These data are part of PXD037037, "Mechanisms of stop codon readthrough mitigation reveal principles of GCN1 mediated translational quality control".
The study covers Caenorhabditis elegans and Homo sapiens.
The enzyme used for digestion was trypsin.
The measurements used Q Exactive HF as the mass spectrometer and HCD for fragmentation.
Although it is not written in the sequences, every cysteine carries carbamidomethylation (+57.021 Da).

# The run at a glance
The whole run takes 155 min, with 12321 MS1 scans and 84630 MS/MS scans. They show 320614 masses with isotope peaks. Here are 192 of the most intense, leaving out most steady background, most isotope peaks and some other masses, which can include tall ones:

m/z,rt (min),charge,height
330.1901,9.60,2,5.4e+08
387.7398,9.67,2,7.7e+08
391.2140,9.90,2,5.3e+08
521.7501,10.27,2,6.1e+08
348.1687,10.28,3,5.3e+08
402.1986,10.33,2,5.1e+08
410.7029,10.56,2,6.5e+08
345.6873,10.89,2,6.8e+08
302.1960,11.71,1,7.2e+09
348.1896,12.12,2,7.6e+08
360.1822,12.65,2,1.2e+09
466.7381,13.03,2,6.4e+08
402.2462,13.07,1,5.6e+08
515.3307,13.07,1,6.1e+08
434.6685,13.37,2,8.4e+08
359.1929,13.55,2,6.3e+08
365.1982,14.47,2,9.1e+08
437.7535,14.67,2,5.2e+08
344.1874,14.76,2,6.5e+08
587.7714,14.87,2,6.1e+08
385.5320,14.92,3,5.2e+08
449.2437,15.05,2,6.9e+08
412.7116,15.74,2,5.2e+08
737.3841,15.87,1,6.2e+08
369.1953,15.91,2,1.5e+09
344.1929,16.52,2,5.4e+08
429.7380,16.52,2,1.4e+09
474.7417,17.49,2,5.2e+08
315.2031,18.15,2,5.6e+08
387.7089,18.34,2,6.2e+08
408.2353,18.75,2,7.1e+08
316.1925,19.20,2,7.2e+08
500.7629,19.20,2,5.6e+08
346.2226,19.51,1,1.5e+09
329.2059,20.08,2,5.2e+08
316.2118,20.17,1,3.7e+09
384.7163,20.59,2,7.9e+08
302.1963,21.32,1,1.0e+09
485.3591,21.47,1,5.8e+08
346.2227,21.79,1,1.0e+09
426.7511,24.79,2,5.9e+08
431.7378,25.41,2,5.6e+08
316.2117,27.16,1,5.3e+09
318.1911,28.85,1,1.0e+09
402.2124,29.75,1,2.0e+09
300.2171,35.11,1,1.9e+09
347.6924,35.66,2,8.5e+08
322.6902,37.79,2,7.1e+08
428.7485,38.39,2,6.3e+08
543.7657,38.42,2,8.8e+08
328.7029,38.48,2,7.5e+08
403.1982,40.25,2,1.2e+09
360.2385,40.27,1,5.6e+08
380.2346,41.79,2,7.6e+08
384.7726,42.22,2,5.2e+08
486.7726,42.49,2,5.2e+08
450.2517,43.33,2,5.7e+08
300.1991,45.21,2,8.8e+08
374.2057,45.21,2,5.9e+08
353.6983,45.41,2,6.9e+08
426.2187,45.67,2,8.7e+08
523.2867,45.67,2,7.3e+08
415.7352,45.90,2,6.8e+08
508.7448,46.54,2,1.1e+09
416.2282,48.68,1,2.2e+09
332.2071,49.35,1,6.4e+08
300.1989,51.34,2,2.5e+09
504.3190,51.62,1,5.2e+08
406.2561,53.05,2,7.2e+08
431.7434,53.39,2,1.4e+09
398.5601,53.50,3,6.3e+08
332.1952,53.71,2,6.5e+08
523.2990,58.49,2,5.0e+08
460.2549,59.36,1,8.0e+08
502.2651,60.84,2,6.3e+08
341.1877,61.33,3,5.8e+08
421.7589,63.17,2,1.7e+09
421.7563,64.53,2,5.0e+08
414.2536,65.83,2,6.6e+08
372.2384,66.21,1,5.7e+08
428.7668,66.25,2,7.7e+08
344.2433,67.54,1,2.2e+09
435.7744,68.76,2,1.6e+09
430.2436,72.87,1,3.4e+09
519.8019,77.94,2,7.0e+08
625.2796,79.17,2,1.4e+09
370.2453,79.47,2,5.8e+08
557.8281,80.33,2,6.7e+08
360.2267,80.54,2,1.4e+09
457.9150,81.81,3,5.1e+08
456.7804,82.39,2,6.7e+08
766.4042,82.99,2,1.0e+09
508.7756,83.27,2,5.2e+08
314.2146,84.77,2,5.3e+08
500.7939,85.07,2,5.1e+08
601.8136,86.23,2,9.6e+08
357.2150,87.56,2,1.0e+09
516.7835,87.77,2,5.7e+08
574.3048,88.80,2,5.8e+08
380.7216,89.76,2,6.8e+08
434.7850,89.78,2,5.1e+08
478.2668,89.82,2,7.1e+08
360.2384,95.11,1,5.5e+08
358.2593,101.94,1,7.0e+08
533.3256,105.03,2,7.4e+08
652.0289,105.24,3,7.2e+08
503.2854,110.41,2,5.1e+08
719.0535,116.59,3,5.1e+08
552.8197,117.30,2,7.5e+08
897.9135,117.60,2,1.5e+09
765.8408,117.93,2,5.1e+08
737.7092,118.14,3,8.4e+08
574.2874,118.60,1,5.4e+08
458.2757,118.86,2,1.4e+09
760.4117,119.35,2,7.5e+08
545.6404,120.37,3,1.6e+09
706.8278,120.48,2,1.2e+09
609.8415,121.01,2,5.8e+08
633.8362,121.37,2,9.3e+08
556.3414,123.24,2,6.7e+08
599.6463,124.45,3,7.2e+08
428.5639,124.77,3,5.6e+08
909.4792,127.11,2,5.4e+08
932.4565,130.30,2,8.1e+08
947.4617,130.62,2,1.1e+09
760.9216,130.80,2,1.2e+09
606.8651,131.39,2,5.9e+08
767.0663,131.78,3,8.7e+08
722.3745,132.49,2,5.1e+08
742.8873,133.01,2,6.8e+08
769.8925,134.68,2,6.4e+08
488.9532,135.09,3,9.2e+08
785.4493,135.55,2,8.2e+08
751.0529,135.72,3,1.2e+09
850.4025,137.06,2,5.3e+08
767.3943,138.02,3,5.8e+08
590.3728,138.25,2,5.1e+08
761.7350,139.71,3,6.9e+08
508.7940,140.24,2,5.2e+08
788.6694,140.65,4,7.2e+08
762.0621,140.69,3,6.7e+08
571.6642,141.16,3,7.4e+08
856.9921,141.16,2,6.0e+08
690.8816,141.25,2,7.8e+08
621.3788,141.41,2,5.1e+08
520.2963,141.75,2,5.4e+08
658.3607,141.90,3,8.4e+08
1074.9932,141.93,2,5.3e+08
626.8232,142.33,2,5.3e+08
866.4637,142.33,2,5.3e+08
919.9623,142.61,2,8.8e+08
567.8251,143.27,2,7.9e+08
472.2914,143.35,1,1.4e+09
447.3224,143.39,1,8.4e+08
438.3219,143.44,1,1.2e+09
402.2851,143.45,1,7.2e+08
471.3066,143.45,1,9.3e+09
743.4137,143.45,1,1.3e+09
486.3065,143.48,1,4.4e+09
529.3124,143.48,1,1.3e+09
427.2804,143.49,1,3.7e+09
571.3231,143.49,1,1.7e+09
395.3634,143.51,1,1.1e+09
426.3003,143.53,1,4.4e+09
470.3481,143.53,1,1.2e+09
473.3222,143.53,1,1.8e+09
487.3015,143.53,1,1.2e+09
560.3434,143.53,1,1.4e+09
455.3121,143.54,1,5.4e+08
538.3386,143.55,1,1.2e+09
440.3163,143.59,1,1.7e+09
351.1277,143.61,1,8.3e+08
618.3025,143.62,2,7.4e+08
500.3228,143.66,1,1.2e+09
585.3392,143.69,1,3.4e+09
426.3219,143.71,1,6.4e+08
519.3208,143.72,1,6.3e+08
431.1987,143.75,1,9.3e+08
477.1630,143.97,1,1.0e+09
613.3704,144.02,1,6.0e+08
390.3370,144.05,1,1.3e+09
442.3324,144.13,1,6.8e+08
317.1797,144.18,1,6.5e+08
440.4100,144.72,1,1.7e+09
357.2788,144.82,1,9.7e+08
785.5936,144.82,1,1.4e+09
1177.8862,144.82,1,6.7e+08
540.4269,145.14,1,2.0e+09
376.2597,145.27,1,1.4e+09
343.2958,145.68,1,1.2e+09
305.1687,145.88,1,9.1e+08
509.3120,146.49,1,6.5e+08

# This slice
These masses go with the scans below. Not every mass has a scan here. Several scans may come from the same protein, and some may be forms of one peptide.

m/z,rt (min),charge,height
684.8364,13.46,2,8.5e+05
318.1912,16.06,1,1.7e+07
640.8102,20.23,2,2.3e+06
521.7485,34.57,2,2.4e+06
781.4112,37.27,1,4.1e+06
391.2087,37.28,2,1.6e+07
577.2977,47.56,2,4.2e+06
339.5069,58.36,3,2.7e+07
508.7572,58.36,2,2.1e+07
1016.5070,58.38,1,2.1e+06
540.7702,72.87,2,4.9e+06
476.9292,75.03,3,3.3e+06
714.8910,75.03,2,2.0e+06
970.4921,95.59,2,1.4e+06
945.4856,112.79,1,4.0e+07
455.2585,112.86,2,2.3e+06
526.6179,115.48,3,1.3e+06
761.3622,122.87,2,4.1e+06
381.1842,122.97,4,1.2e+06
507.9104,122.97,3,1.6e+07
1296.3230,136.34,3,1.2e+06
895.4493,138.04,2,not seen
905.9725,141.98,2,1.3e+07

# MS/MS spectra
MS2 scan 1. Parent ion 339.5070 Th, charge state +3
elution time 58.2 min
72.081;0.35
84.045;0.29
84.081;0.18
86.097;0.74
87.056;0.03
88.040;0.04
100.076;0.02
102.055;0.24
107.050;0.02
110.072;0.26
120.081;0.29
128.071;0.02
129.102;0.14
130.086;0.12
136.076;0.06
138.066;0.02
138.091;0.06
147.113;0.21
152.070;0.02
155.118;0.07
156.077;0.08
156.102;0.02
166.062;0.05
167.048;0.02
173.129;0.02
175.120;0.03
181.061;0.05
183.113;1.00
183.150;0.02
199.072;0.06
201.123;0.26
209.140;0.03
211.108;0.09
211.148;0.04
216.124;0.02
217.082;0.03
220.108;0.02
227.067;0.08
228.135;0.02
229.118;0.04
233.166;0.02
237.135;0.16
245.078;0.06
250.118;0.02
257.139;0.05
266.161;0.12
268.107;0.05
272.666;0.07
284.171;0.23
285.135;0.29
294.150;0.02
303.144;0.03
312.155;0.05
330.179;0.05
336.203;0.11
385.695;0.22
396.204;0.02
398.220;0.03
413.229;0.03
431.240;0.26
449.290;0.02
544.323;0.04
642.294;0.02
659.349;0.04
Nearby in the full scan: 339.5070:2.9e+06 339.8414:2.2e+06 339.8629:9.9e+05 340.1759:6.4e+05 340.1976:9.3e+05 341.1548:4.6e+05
Best candidate: EVEDIFHK (0.99)
Interpreted peaks:
mz,ion
86.097,imm. L/I
72.081,imm. V
84.045,imm. E-H2O
120.081,imm. F
285.135,FH internal
201.123,a2
110.072,imm. H
431.240,y3
102.055,a1
284.171,y2
385.695,y6-H2O(2+)
147.113,y1
84.081,imm. K-NH3
129.102,y1-H2O
130.086,y1-NH3
266.161,y2-H2O
211.108,b2-H2O
227.067,ED-H2O internal
272.666,y4(2+)
245.078,ED internal
257.139,FH-CO internal
330.179,y5(2+)
88.040,imm. D
544.323,y4
229.118,b2
659.349,y5
217.082,ED-CO internal
413.229,y3-H2O
398.220,IFH internal
216.124,y3(2+)

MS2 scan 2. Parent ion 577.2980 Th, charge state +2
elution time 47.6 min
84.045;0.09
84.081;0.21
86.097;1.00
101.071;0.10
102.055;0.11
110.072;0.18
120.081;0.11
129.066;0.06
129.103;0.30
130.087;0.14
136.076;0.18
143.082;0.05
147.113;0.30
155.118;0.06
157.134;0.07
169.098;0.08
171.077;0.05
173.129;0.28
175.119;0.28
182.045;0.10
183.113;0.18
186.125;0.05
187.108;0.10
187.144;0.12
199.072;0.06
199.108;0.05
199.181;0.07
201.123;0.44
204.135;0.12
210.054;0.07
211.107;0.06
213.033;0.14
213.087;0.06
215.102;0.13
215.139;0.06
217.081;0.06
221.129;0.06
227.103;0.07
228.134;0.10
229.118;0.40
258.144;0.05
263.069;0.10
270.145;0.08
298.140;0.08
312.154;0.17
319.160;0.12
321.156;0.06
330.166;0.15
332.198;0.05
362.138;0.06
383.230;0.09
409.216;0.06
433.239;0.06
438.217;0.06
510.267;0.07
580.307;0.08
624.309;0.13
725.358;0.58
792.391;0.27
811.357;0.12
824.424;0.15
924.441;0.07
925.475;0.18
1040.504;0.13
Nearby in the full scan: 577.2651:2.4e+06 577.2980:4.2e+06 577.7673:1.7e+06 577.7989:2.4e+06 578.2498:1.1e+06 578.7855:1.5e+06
Best candidate: LDTVTNTAYR (0.99)
Interpreted peaks:
mz,ion
86.097,imm. L/I
725.358,y6
201.123,a2
229.118,b2
175.119,y1
925.475,y8
136.076,imm. Y
312.154,b3-H2O
824.424,y7
330.166,b3
1040.504,y9
624.309,y5
510.267,y4
199.072,DT-H2O internal
409.216,y3
217.081,DT internal
321.156,y2-NH3
211.107,b2-H2O

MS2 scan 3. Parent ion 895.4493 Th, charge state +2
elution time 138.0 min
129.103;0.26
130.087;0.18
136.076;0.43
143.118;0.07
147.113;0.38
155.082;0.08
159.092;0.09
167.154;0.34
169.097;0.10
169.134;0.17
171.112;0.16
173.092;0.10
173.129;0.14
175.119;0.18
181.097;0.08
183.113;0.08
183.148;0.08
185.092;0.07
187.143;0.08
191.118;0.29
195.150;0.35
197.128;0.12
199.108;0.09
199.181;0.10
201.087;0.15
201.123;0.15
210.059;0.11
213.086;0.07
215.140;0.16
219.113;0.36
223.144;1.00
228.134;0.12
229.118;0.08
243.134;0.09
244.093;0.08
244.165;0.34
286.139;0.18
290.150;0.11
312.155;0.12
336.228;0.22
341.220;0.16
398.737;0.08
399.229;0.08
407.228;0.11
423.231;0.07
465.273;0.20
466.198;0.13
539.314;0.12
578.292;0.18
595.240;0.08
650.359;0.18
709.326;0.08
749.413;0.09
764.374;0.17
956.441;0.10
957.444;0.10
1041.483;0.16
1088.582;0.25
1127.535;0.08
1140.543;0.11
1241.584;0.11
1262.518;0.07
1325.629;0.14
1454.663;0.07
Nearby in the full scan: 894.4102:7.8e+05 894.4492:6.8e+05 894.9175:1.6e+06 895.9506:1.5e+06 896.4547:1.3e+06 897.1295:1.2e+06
Best candidate: AVDLCAAPGSWSQVLSK as its M+1 isotope (0.45)
Interpreted peaks:
mz,ion
147.113,y1
129.103,y1-H2O
1088.582,y10
130.087,y1-NH3
286.139,b3
171.112,b2
159.092,imm. W
143.118,a2

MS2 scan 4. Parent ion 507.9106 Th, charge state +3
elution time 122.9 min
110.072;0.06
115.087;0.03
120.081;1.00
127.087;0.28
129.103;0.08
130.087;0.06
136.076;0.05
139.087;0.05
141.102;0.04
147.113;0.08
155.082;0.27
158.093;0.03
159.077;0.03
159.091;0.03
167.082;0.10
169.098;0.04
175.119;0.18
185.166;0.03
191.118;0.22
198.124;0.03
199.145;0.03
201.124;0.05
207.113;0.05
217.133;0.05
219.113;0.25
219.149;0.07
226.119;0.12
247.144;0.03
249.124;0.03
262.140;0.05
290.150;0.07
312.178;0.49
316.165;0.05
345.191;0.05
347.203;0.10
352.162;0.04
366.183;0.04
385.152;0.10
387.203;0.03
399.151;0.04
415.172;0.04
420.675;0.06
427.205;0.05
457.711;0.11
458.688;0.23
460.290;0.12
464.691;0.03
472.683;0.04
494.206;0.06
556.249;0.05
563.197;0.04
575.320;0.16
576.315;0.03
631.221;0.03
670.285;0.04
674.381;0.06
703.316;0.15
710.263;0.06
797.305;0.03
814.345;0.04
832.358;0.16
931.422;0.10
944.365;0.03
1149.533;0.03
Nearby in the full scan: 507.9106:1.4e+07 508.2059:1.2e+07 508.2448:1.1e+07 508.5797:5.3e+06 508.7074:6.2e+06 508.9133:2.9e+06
Best candidate: GPAFAFVEFEDHR (0.99)
Interpreted peaks:
mz,ion
120.081,imm. F
312.178,y2
127.087,a2
155.082,b2
219.113,AF internal
191.118,AF-CO internal
175.119,y1
832.358,y6
703.316,y5
226.119,b3
931.422,y7
290.150,AFA internal
219.149,FV-CO internal
110.072,imm. H
427.205,y3
316.165,PAF internal
556.249,y4
814.345,y6-H2O
352.162,y5(2+)
169.098,PA internal
366.183,FAF internal
141.102,PA-CO internal
247.144,FV internal
387.203,PAFA internal
198.124,a3
158.093,y1-NH3
1149.533,y9

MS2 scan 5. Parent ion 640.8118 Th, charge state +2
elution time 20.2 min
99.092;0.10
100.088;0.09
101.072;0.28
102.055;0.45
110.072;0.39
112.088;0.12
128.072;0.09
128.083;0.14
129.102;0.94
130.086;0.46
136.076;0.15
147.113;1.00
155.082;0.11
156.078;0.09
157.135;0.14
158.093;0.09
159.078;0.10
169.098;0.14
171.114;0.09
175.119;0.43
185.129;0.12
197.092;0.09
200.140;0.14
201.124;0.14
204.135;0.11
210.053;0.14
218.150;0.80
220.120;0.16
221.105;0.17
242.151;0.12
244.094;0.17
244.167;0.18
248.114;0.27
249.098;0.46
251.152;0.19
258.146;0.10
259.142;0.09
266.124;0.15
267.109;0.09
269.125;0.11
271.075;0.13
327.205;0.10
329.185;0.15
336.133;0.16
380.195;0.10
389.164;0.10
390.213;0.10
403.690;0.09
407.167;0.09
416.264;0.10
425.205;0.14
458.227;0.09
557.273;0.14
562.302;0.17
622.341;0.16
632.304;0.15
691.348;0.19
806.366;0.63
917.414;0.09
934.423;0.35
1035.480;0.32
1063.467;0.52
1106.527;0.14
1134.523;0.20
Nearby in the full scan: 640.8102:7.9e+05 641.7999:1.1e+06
Best candidate: RLYEEDQEAK (0.99)
Interpreted peaks:
mz,ion
147.113,y1
129.102,y1-H2O
218.150,y2
806.366,b6
1063.467,b8
130.086,y1-NH3
102.055,imm. E
934.423,b7
1035.480,a8
101.072,imm. Q
1134.523,b9
691.348,b5
562.302,b4
329.185,y3-H2O
136.076,imm. Y
632.304,p-NH3(2+)
200.140,y2-H2O
201.124,y2-NH3
112.088,imm. R-NH3
403.690,b6(2+)
917.414,b7-NH3
458.227,y4-NH3

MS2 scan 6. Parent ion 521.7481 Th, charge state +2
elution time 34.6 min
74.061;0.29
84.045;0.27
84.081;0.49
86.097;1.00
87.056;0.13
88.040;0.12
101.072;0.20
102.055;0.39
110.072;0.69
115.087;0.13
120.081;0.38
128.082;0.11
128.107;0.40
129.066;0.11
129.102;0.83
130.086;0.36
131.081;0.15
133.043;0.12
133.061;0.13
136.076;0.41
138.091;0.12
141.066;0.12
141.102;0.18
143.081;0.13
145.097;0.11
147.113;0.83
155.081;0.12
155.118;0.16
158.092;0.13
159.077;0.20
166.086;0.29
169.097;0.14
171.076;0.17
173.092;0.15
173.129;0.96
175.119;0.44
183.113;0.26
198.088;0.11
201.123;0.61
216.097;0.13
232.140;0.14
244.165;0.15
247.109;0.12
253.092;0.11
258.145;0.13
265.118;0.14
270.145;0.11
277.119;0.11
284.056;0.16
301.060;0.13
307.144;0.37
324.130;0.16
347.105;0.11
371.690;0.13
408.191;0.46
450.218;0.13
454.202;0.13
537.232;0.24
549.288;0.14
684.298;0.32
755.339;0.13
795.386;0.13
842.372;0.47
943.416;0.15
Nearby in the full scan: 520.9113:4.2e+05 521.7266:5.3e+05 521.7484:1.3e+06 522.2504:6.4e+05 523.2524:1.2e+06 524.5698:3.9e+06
Best candidate: VTSAFETCK (0.99)
Interpreted peaks:
mz,ion
173.129,a2
147.113,y1
129.102,y1-H2O
201.123,b2
84.081,imm. K-NH3
842.372,y7
408.191,y3
102.055,imm. E
120.081,imm. F
307.144,y2
130.086,y1-NH3
684.298,y5
74.061,imm. T
84.045,imm. E-H2O
183.113,b2-H2O
537.232,y4
943.416,y8
755.339,y6
133.043,imm. C(cam)
270.145,b3-H2O

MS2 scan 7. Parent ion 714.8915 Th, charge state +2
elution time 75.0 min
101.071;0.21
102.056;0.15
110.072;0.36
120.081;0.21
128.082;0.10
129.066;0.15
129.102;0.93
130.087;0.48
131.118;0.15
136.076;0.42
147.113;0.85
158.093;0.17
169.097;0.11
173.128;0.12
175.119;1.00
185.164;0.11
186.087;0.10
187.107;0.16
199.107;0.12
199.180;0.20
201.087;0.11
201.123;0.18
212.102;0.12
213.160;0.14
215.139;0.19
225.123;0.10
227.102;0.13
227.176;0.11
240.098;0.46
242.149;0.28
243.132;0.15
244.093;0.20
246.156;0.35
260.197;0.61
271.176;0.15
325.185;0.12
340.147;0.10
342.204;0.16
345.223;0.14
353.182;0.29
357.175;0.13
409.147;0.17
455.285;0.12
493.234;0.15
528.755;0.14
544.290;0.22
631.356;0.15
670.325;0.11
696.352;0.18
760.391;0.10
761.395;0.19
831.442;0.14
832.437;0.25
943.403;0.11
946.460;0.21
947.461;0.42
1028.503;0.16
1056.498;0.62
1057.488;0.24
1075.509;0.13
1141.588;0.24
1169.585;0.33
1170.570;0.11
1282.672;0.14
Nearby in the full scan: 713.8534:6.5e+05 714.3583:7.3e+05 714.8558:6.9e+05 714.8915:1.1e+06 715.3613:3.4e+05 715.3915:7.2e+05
Best candidate: ILDERDENAILK (0.98)
Interpreted peaks:
mz,ion
129.102,y1-H2O
147.113,y1
1056.498,b9
260.197,y2
130.087,y1-NH3
1169.585,b10
1141.588,a10
544.290,y9(2+)
199.180,a2
342.204,b3
1028.503,a9
493.234,b8(2+)
102.056,imm. E
528.755,b9(2+)
1282.672,b11
227.176,b2

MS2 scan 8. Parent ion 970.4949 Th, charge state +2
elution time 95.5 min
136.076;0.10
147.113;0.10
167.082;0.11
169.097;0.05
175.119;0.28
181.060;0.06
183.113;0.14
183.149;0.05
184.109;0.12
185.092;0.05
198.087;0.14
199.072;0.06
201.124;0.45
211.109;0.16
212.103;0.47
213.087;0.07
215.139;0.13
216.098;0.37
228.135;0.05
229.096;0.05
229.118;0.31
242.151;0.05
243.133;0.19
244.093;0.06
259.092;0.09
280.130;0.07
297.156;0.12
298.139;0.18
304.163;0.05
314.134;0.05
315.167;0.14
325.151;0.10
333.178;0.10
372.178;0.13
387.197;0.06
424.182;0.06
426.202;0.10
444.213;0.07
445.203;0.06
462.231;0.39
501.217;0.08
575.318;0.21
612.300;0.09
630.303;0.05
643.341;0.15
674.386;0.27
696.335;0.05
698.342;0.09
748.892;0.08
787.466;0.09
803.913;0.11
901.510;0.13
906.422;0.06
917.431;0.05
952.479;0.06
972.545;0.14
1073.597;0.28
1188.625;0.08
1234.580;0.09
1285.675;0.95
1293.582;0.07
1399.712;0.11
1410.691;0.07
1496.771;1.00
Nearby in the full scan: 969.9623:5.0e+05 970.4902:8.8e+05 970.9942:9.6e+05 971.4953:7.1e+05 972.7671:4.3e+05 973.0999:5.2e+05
Best candidate: EVSQPNPDTANIVIGTER (0.99)
Interpreted peaks:
mz,ion
1496.771,y14
1285.675,y12
212.103,PN internal
201.124,a2
462.231,y4
216.098,SQ internal
229.118,b2
1073.597,y10
175.119,y1
674.386,y6
575.318,y5
298.139,b3-H2O
211.109,b2-H2O
643.341,y12(2+)
315.167,VSQ internal
198.087,SQ-H2O internal
972.545,y9
901.510,y8
297.156,VSQ-H2O internal
184.109,PN-CO internal
803.913,y15-H2O(2+)
1399.712,y13
426.202,b4-H2O
787.466,y7
612.300,PDTANI internal
748.892,y14(2+)
1188.625,y11
444.213,b4
213.087,PD internal
445.203,y4-NH3
387.197,y3-H2O
424.182,PNPD internal
228.135,NI internal
314.134,PDT internal
304.163,y2
185.092,PD-CO internal

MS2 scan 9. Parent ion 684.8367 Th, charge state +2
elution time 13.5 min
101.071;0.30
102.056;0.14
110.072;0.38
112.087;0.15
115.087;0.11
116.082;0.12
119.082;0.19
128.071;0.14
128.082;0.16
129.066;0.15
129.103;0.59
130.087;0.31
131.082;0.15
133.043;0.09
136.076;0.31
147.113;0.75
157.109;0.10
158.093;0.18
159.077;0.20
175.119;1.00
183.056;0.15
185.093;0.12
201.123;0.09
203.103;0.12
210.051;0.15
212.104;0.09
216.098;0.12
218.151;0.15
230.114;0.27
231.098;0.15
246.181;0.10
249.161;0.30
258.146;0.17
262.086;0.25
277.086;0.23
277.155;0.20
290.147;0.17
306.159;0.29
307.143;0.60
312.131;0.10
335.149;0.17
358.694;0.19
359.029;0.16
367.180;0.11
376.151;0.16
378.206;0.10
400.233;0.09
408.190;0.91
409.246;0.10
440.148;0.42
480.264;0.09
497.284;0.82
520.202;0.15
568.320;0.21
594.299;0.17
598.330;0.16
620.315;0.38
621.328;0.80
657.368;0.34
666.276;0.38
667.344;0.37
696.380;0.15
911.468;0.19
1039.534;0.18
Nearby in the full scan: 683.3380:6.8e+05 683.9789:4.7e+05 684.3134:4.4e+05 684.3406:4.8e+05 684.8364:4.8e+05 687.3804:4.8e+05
Best candidate: NSQQSQQAPPQR (0.99)
Interpreted peaks:
mz,ion
175.119,y1
497.284,y4
101.071,imm. Q
568.320,y5
911.468,y8
1039.534,y9
158.093,y1-NH3
112.087,imm. R-NH3
696.380,y6
157.109,y1-H2O
312.131,b3-H2O
400.233,y3
480.264,y4-NH3

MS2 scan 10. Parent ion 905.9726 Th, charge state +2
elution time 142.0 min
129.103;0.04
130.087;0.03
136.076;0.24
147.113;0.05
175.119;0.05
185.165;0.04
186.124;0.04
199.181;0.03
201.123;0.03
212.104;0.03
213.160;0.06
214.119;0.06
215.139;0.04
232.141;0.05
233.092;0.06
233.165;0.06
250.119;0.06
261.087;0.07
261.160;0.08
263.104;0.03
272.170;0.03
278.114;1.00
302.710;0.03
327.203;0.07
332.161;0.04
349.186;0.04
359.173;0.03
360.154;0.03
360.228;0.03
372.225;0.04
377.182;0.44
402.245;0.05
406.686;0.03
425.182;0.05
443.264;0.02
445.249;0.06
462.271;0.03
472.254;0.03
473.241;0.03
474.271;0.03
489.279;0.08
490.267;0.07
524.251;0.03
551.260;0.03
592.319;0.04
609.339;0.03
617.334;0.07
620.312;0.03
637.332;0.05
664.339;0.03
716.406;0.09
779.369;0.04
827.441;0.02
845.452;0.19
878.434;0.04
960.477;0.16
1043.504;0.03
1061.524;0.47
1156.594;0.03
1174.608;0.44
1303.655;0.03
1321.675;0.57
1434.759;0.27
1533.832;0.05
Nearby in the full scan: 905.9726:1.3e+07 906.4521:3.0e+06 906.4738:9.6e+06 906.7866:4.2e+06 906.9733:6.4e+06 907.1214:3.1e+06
Best candidate: YNVLFITDEVQSGLGR (0.99)
Interpreted peaks:
mz,ion
278.114,b2
1321.675,y12
1061.524,y10
377.182,b3
1174.608,y11
1434.759,y13
136.076,imm. Y
845.452,y8
960.477,y9
716.406,y7
261.160,LF internal
489.279,y5
327.203,NVL internal
490.267,b4
261.087,b2-NH3
617.334,y6
233.165,LF-CO internal
250.119,a2
213.160,VL internal
214.119,NV internal
232.141,y2
637.332,b5
1533.832,y14
175.119,y1
402.245,y4
349.186,a3
185.165,VL-CO internal
215.139,IT internal
186.124,NV-CO internal
474.271,NVLF internal
360.228,VLF internal
473.241,b4-NH3
1303.655,y12-H2O
472.254,b4-H2O
1156.594,y11-H2O
462.271,a4
1043.504,y10-H2O
359.173,b3-H2O
620.312,b5-NH3
360.154,b3-NH3
609.339,a5
827.441,y8-H2O

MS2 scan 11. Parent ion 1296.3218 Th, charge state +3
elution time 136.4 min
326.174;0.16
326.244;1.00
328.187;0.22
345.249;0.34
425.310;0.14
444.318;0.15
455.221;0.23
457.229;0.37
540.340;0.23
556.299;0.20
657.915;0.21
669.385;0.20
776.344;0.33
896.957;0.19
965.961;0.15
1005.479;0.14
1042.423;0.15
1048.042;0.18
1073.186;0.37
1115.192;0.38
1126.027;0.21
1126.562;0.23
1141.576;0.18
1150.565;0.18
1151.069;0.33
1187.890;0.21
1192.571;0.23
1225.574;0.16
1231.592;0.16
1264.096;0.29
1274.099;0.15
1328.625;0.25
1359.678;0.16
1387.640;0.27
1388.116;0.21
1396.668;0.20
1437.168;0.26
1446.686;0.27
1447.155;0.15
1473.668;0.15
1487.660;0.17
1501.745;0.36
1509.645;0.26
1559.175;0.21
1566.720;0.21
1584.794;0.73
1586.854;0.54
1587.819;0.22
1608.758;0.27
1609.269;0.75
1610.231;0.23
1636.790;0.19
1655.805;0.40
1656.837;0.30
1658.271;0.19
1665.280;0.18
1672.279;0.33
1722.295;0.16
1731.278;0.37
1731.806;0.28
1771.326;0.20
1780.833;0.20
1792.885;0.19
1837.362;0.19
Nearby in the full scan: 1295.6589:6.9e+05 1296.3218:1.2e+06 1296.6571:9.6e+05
Best candidate: IVIVDEPEVVHEAAPEEVHHAPEEVEEAEEVVVVK as its M+2 isotope (0.90)
Interpreted peaks:
mz,ion
326.244,b3
1609.269,y29(2+) iso1
1584.794,y14
1655.805,y15
457.229,IVDE internal
345.249,y3
1151.069,b21(2+)
1608.758,y29(2+)
1387.640,y25-H2O(2+)
1328.625,b24(2+)
1192.571,y21(2+)
540.340,b5
328.187,IVD internal
1396.668,y25(2+)
1771.326,y32-H2O(2+)
669.385,b6
896.957,y16(2+)
1792.885,y16
1722.295,y31-NH3(2+)
444.318,y4
425.310,b4

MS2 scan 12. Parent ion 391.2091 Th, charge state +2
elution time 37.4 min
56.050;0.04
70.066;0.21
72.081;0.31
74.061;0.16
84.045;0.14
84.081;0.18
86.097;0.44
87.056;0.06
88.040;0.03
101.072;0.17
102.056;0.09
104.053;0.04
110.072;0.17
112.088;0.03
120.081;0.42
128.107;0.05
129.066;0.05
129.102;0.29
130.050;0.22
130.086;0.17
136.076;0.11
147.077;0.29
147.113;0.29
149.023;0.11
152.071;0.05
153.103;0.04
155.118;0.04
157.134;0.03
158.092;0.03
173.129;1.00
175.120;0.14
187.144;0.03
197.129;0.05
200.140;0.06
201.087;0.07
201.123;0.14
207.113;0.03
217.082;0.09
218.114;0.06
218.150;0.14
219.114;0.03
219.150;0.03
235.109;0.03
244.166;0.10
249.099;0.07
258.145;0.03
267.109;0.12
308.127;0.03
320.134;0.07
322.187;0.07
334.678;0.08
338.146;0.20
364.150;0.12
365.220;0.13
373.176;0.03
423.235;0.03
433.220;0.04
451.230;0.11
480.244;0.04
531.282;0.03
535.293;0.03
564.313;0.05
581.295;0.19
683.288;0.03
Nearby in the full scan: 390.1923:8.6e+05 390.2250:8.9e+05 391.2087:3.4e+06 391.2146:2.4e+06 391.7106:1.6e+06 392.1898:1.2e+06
Best candidate: TVTDFAK (0.99)
Interpreted peaks:
mz,ion
173.129,a2
120.081,imm. F
72.081,imm. V
129.102,y1-H2O
147.113,y1
581.295,y5
84.081,imm. K-NH3
130.086,y1-NH3
74.061,a1
218.150,y2
201.123,b2
365.220,y3
364.150,TDF internal
200.140,y2-H2O
480.244,y4
88.040,imm. D

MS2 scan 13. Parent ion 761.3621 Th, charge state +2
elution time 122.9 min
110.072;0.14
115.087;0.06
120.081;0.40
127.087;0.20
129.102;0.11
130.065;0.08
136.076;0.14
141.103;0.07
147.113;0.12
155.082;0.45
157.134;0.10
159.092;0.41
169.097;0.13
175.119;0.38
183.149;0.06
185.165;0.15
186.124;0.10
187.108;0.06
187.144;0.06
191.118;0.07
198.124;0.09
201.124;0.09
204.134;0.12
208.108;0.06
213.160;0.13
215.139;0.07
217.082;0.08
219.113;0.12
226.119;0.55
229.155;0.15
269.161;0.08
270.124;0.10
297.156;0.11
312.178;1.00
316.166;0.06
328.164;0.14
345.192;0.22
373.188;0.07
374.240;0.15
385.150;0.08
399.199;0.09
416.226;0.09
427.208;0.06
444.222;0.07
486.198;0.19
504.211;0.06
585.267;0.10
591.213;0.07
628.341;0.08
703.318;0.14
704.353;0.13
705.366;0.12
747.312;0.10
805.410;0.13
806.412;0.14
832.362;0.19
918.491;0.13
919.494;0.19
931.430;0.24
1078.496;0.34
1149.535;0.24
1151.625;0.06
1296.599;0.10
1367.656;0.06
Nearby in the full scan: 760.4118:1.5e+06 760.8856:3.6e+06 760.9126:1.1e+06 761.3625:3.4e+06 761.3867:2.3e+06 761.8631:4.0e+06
Same neutral mass as scan 4, at another charge and at about the same time. Recurring here: scan 4's b3, y1, y2, y3, y5, y6, y7 and y9.
Best candidate: GPAFAFVEFEDHR (0.99)
Interpreted peaks:
mz,ion
312.178,y2
226.119,b3
155.082,b2
120.081,imm. F
175.119,y1
1078.496,y8
1149.535,y9
931.430,y7
345.192,a4
127.087,a2
832.362,y6
110.072,imm. H
703.318,y5
169.097,PA internal
219.113,AF internal
1296.599,y10
198.124,a3
373.188,b4
141.103,PA-CO internal
191.118,AF-CO internal
444.222,b5
208.108,b3-H2O
316.166,PAF internal
427.208,y3
Likely co-fragmented peptide: DTWTVITGGTDGIGK [z=2] - y1 147.113, y2 204.134, b2 217.082, y4 374.240, b4 504.211, y8 704.353, y9 805.410, y10 918.491

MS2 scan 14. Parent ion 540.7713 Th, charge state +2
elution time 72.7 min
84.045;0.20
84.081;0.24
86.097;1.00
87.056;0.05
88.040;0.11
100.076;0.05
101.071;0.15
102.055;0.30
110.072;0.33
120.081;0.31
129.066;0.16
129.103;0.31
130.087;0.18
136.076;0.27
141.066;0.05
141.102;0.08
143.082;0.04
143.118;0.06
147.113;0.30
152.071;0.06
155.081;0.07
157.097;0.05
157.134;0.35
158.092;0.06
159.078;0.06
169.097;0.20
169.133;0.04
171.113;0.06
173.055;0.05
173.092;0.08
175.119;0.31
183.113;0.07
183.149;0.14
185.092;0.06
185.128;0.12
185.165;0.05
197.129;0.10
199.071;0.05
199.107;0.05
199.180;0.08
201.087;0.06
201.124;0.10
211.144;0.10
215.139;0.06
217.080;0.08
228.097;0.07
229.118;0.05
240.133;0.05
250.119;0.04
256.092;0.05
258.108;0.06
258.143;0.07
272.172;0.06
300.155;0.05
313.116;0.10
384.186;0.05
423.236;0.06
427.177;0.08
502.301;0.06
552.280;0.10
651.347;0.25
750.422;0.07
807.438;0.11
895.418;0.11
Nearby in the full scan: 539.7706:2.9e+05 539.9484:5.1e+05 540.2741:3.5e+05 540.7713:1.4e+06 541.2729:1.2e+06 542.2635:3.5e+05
Best candidate: DGTGVVEFTR (0.99)
Interpreted peaks:
mz,ion
120.081,imm. F
175.119,y1
102.055,imm. E
651.347,y5
84.045,imm. E-H2O
807.438,y7
88.040,a1
552.280,y4
313.116,b4-H2O
750.422,y6
158.092,y1-NH3
423.236,y3
173.055,b2
256.092,b3-H2O

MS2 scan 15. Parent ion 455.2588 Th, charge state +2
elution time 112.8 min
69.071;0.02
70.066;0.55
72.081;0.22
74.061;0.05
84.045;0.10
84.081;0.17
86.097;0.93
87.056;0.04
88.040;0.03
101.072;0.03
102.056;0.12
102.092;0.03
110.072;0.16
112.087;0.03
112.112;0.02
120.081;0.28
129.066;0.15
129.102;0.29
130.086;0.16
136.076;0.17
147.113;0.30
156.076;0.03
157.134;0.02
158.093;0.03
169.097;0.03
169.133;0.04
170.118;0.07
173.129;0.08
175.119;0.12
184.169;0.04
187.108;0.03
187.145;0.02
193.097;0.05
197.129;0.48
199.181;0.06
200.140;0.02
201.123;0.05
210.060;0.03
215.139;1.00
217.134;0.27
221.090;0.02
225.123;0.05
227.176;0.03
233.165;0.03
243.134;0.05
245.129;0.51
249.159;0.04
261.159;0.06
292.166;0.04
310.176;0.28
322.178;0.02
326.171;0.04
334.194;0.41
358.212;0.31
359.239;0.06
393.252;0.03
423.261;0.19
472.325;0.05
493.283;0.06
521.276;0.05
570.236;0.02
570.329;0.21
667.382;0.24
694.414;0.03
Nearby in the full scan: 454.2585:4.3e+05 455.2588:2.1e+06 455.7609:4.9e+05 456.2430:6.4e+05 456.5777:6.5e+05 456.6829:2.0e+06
Best candidate: EIPFLYK (0.80)
Interpreted peaks:
mz,ion
215.139,a2
86.097,imm. L/I
70.066,imm. P
245.129,PF internal
334.194,y5(2+)
358.212,IPF internal
147.113,y1
129.102,y1-H2O
120.081,imm. F
310.176,y2
217.134,PF-CO internal
667.382,y5
570.329,y4
423.261,y3
136.076,imm. Y
84.081,imm. K-NH3
130.086,y1-NH3
102.056,a1
84.045,imm. E-H2O
261.159,FL internal
225.123,b2-H2O
521.276,PFLY internal
243.134,b2
292.166,y2-H2O
233.165,FL-CO internal
322.178,b3-H2O

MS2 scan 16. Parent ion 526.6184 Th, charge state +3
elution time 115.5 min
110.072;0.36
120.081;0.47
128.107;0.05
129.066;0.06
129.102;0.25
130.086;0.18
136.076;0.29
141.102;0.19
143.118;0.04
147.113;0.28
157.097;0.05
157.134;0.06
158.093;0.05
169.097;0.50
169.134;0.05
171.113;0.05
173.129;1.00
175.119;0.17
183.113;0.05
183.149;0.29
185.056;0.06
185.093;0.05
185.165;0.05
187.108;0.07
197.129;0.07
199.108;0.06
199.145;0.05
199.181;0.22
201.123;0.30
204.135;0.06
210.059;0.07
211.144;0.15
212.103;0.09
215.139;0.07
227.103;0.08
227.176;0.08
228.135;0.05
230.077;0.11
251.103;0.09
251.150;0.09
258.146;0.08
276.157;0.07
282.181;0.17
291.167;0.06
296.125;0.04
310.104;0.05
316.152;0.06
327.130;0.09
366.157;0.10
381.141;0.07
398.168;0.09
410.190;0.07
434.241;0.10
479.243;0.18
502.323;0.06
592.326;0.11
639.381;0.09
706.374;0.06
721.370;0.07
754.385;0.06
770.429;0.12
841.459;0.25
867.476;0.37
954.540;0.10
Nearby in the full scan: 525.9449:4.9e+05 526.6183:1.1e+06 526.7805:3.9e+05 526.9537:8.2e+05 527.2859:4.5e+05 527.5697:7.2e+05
Best candidate: SLDNPAIPMHLIEK (0.99)
Interpreted peaks:
mz,ion
173.129,a2
867.476,y7
110.072,imm. H
201.123,b2
147.113,y1
129.102,y1-H2O
479.243,IPMH internal
130.086,y1-NH3
282.181,PAI internal
770.429,y6
592.326,PMHLI internal
434.241,y7(2+)
366.157,PMH internal
327.130,DNP internal
398.168,DNPA internal
639.381,y5
258.146,y2-H2O
721.370,PMHLIE internal
276.157,y2
316.152,b3
502.323,y4
183.113,b2-H2O

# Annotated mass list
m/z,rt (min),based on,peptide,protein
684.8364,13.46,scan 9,NSQQSQQAPPQR,csn-1
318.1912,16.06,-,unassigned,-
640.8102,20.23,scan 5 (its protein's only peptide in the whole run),RLYEEDQEAK,R74.7 (rests on one peptide)
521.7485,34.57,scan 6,VTSAFETCK,Secreted protein (O61880)
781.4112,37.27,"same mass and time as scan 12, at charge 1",TVTDFAK,oatr-1
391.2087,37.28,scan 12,TVTDFAK,oatr-1
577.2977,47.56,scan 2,LDTVTNTAYR,csn-1
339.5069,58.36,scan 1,EVEDIFHK,rsp-3
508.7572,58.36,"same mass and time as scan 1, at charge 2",EVEDIFHK,rsp-3
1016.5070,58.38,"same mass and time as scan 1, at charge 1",EVEDIFHK,rsp-3
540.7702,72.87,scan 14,DGTGVVEFTR,rsp-3
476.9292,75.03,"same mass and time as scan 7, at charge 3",ILDERDENAILK,csn-1
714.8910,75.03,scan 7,ILDERDENAILK,csn-1
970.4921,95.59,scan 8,EVSQPNPDTANIVIGTER,cua-1
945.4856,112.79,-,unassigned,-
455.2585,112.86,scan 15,EIPFLYK (uncertain),"WD repeat-containing protein 11 (H2KZ40), if the peptide is right"
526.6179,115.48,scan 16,SLDNPAIPMHLIEK,csn-1
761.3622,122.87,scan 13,GPAFAFVEFEDHR,rsp-3
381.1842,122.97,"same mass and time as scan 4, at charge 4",GPAFAFVEFEDHR,rsp-3
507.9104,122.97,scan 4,GPAFAFVEFEDHR,rsp-3
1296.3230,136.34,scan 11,IVIVDEPEVVHEAAPEEVHHAPEEVEEAEEVVVVK as its M+2 isotope,Secreted protein (O61880)
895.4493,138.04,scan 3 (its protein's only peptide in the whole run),AVDLCAAPGSWSQVLSK as its M+1 isotope (only a guess),"R74.7, if the peptide is right (rests on one peptide)"
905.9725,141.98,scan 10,YNVLFITDEVQSGLGR,oatr-1

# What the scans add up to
- Scans 1, 4, 13 and 14: 3 peptides of Probable splicing factor, arginine/serine-rich 3 (rsp-3, Q9NEW6). These scans cover residues 24-31, 45-57 and 157-166 of its 258 residues.
- Scans 2, 7, 9 and 16: 4 peptides of COP9 signalosome complex subunit 1 (csn-1, Q9GS00). These scans cover residues 50-63, 255-264, 275-286 and 495-506 of its 601 residues.
- Scans 6 and 11: 2 peptides of Secreted protein (CELE_F59B1.2, O61880). These scans cover residues 48-82 and 99-107 of its 161 residues.
- Scans 10 and 12: 2 peptides of Probable ornithine aminotransferase, mitochondrial (oatr-1, Q18040). These scans cover residues 237-252 and 414-420 of its 422 residues.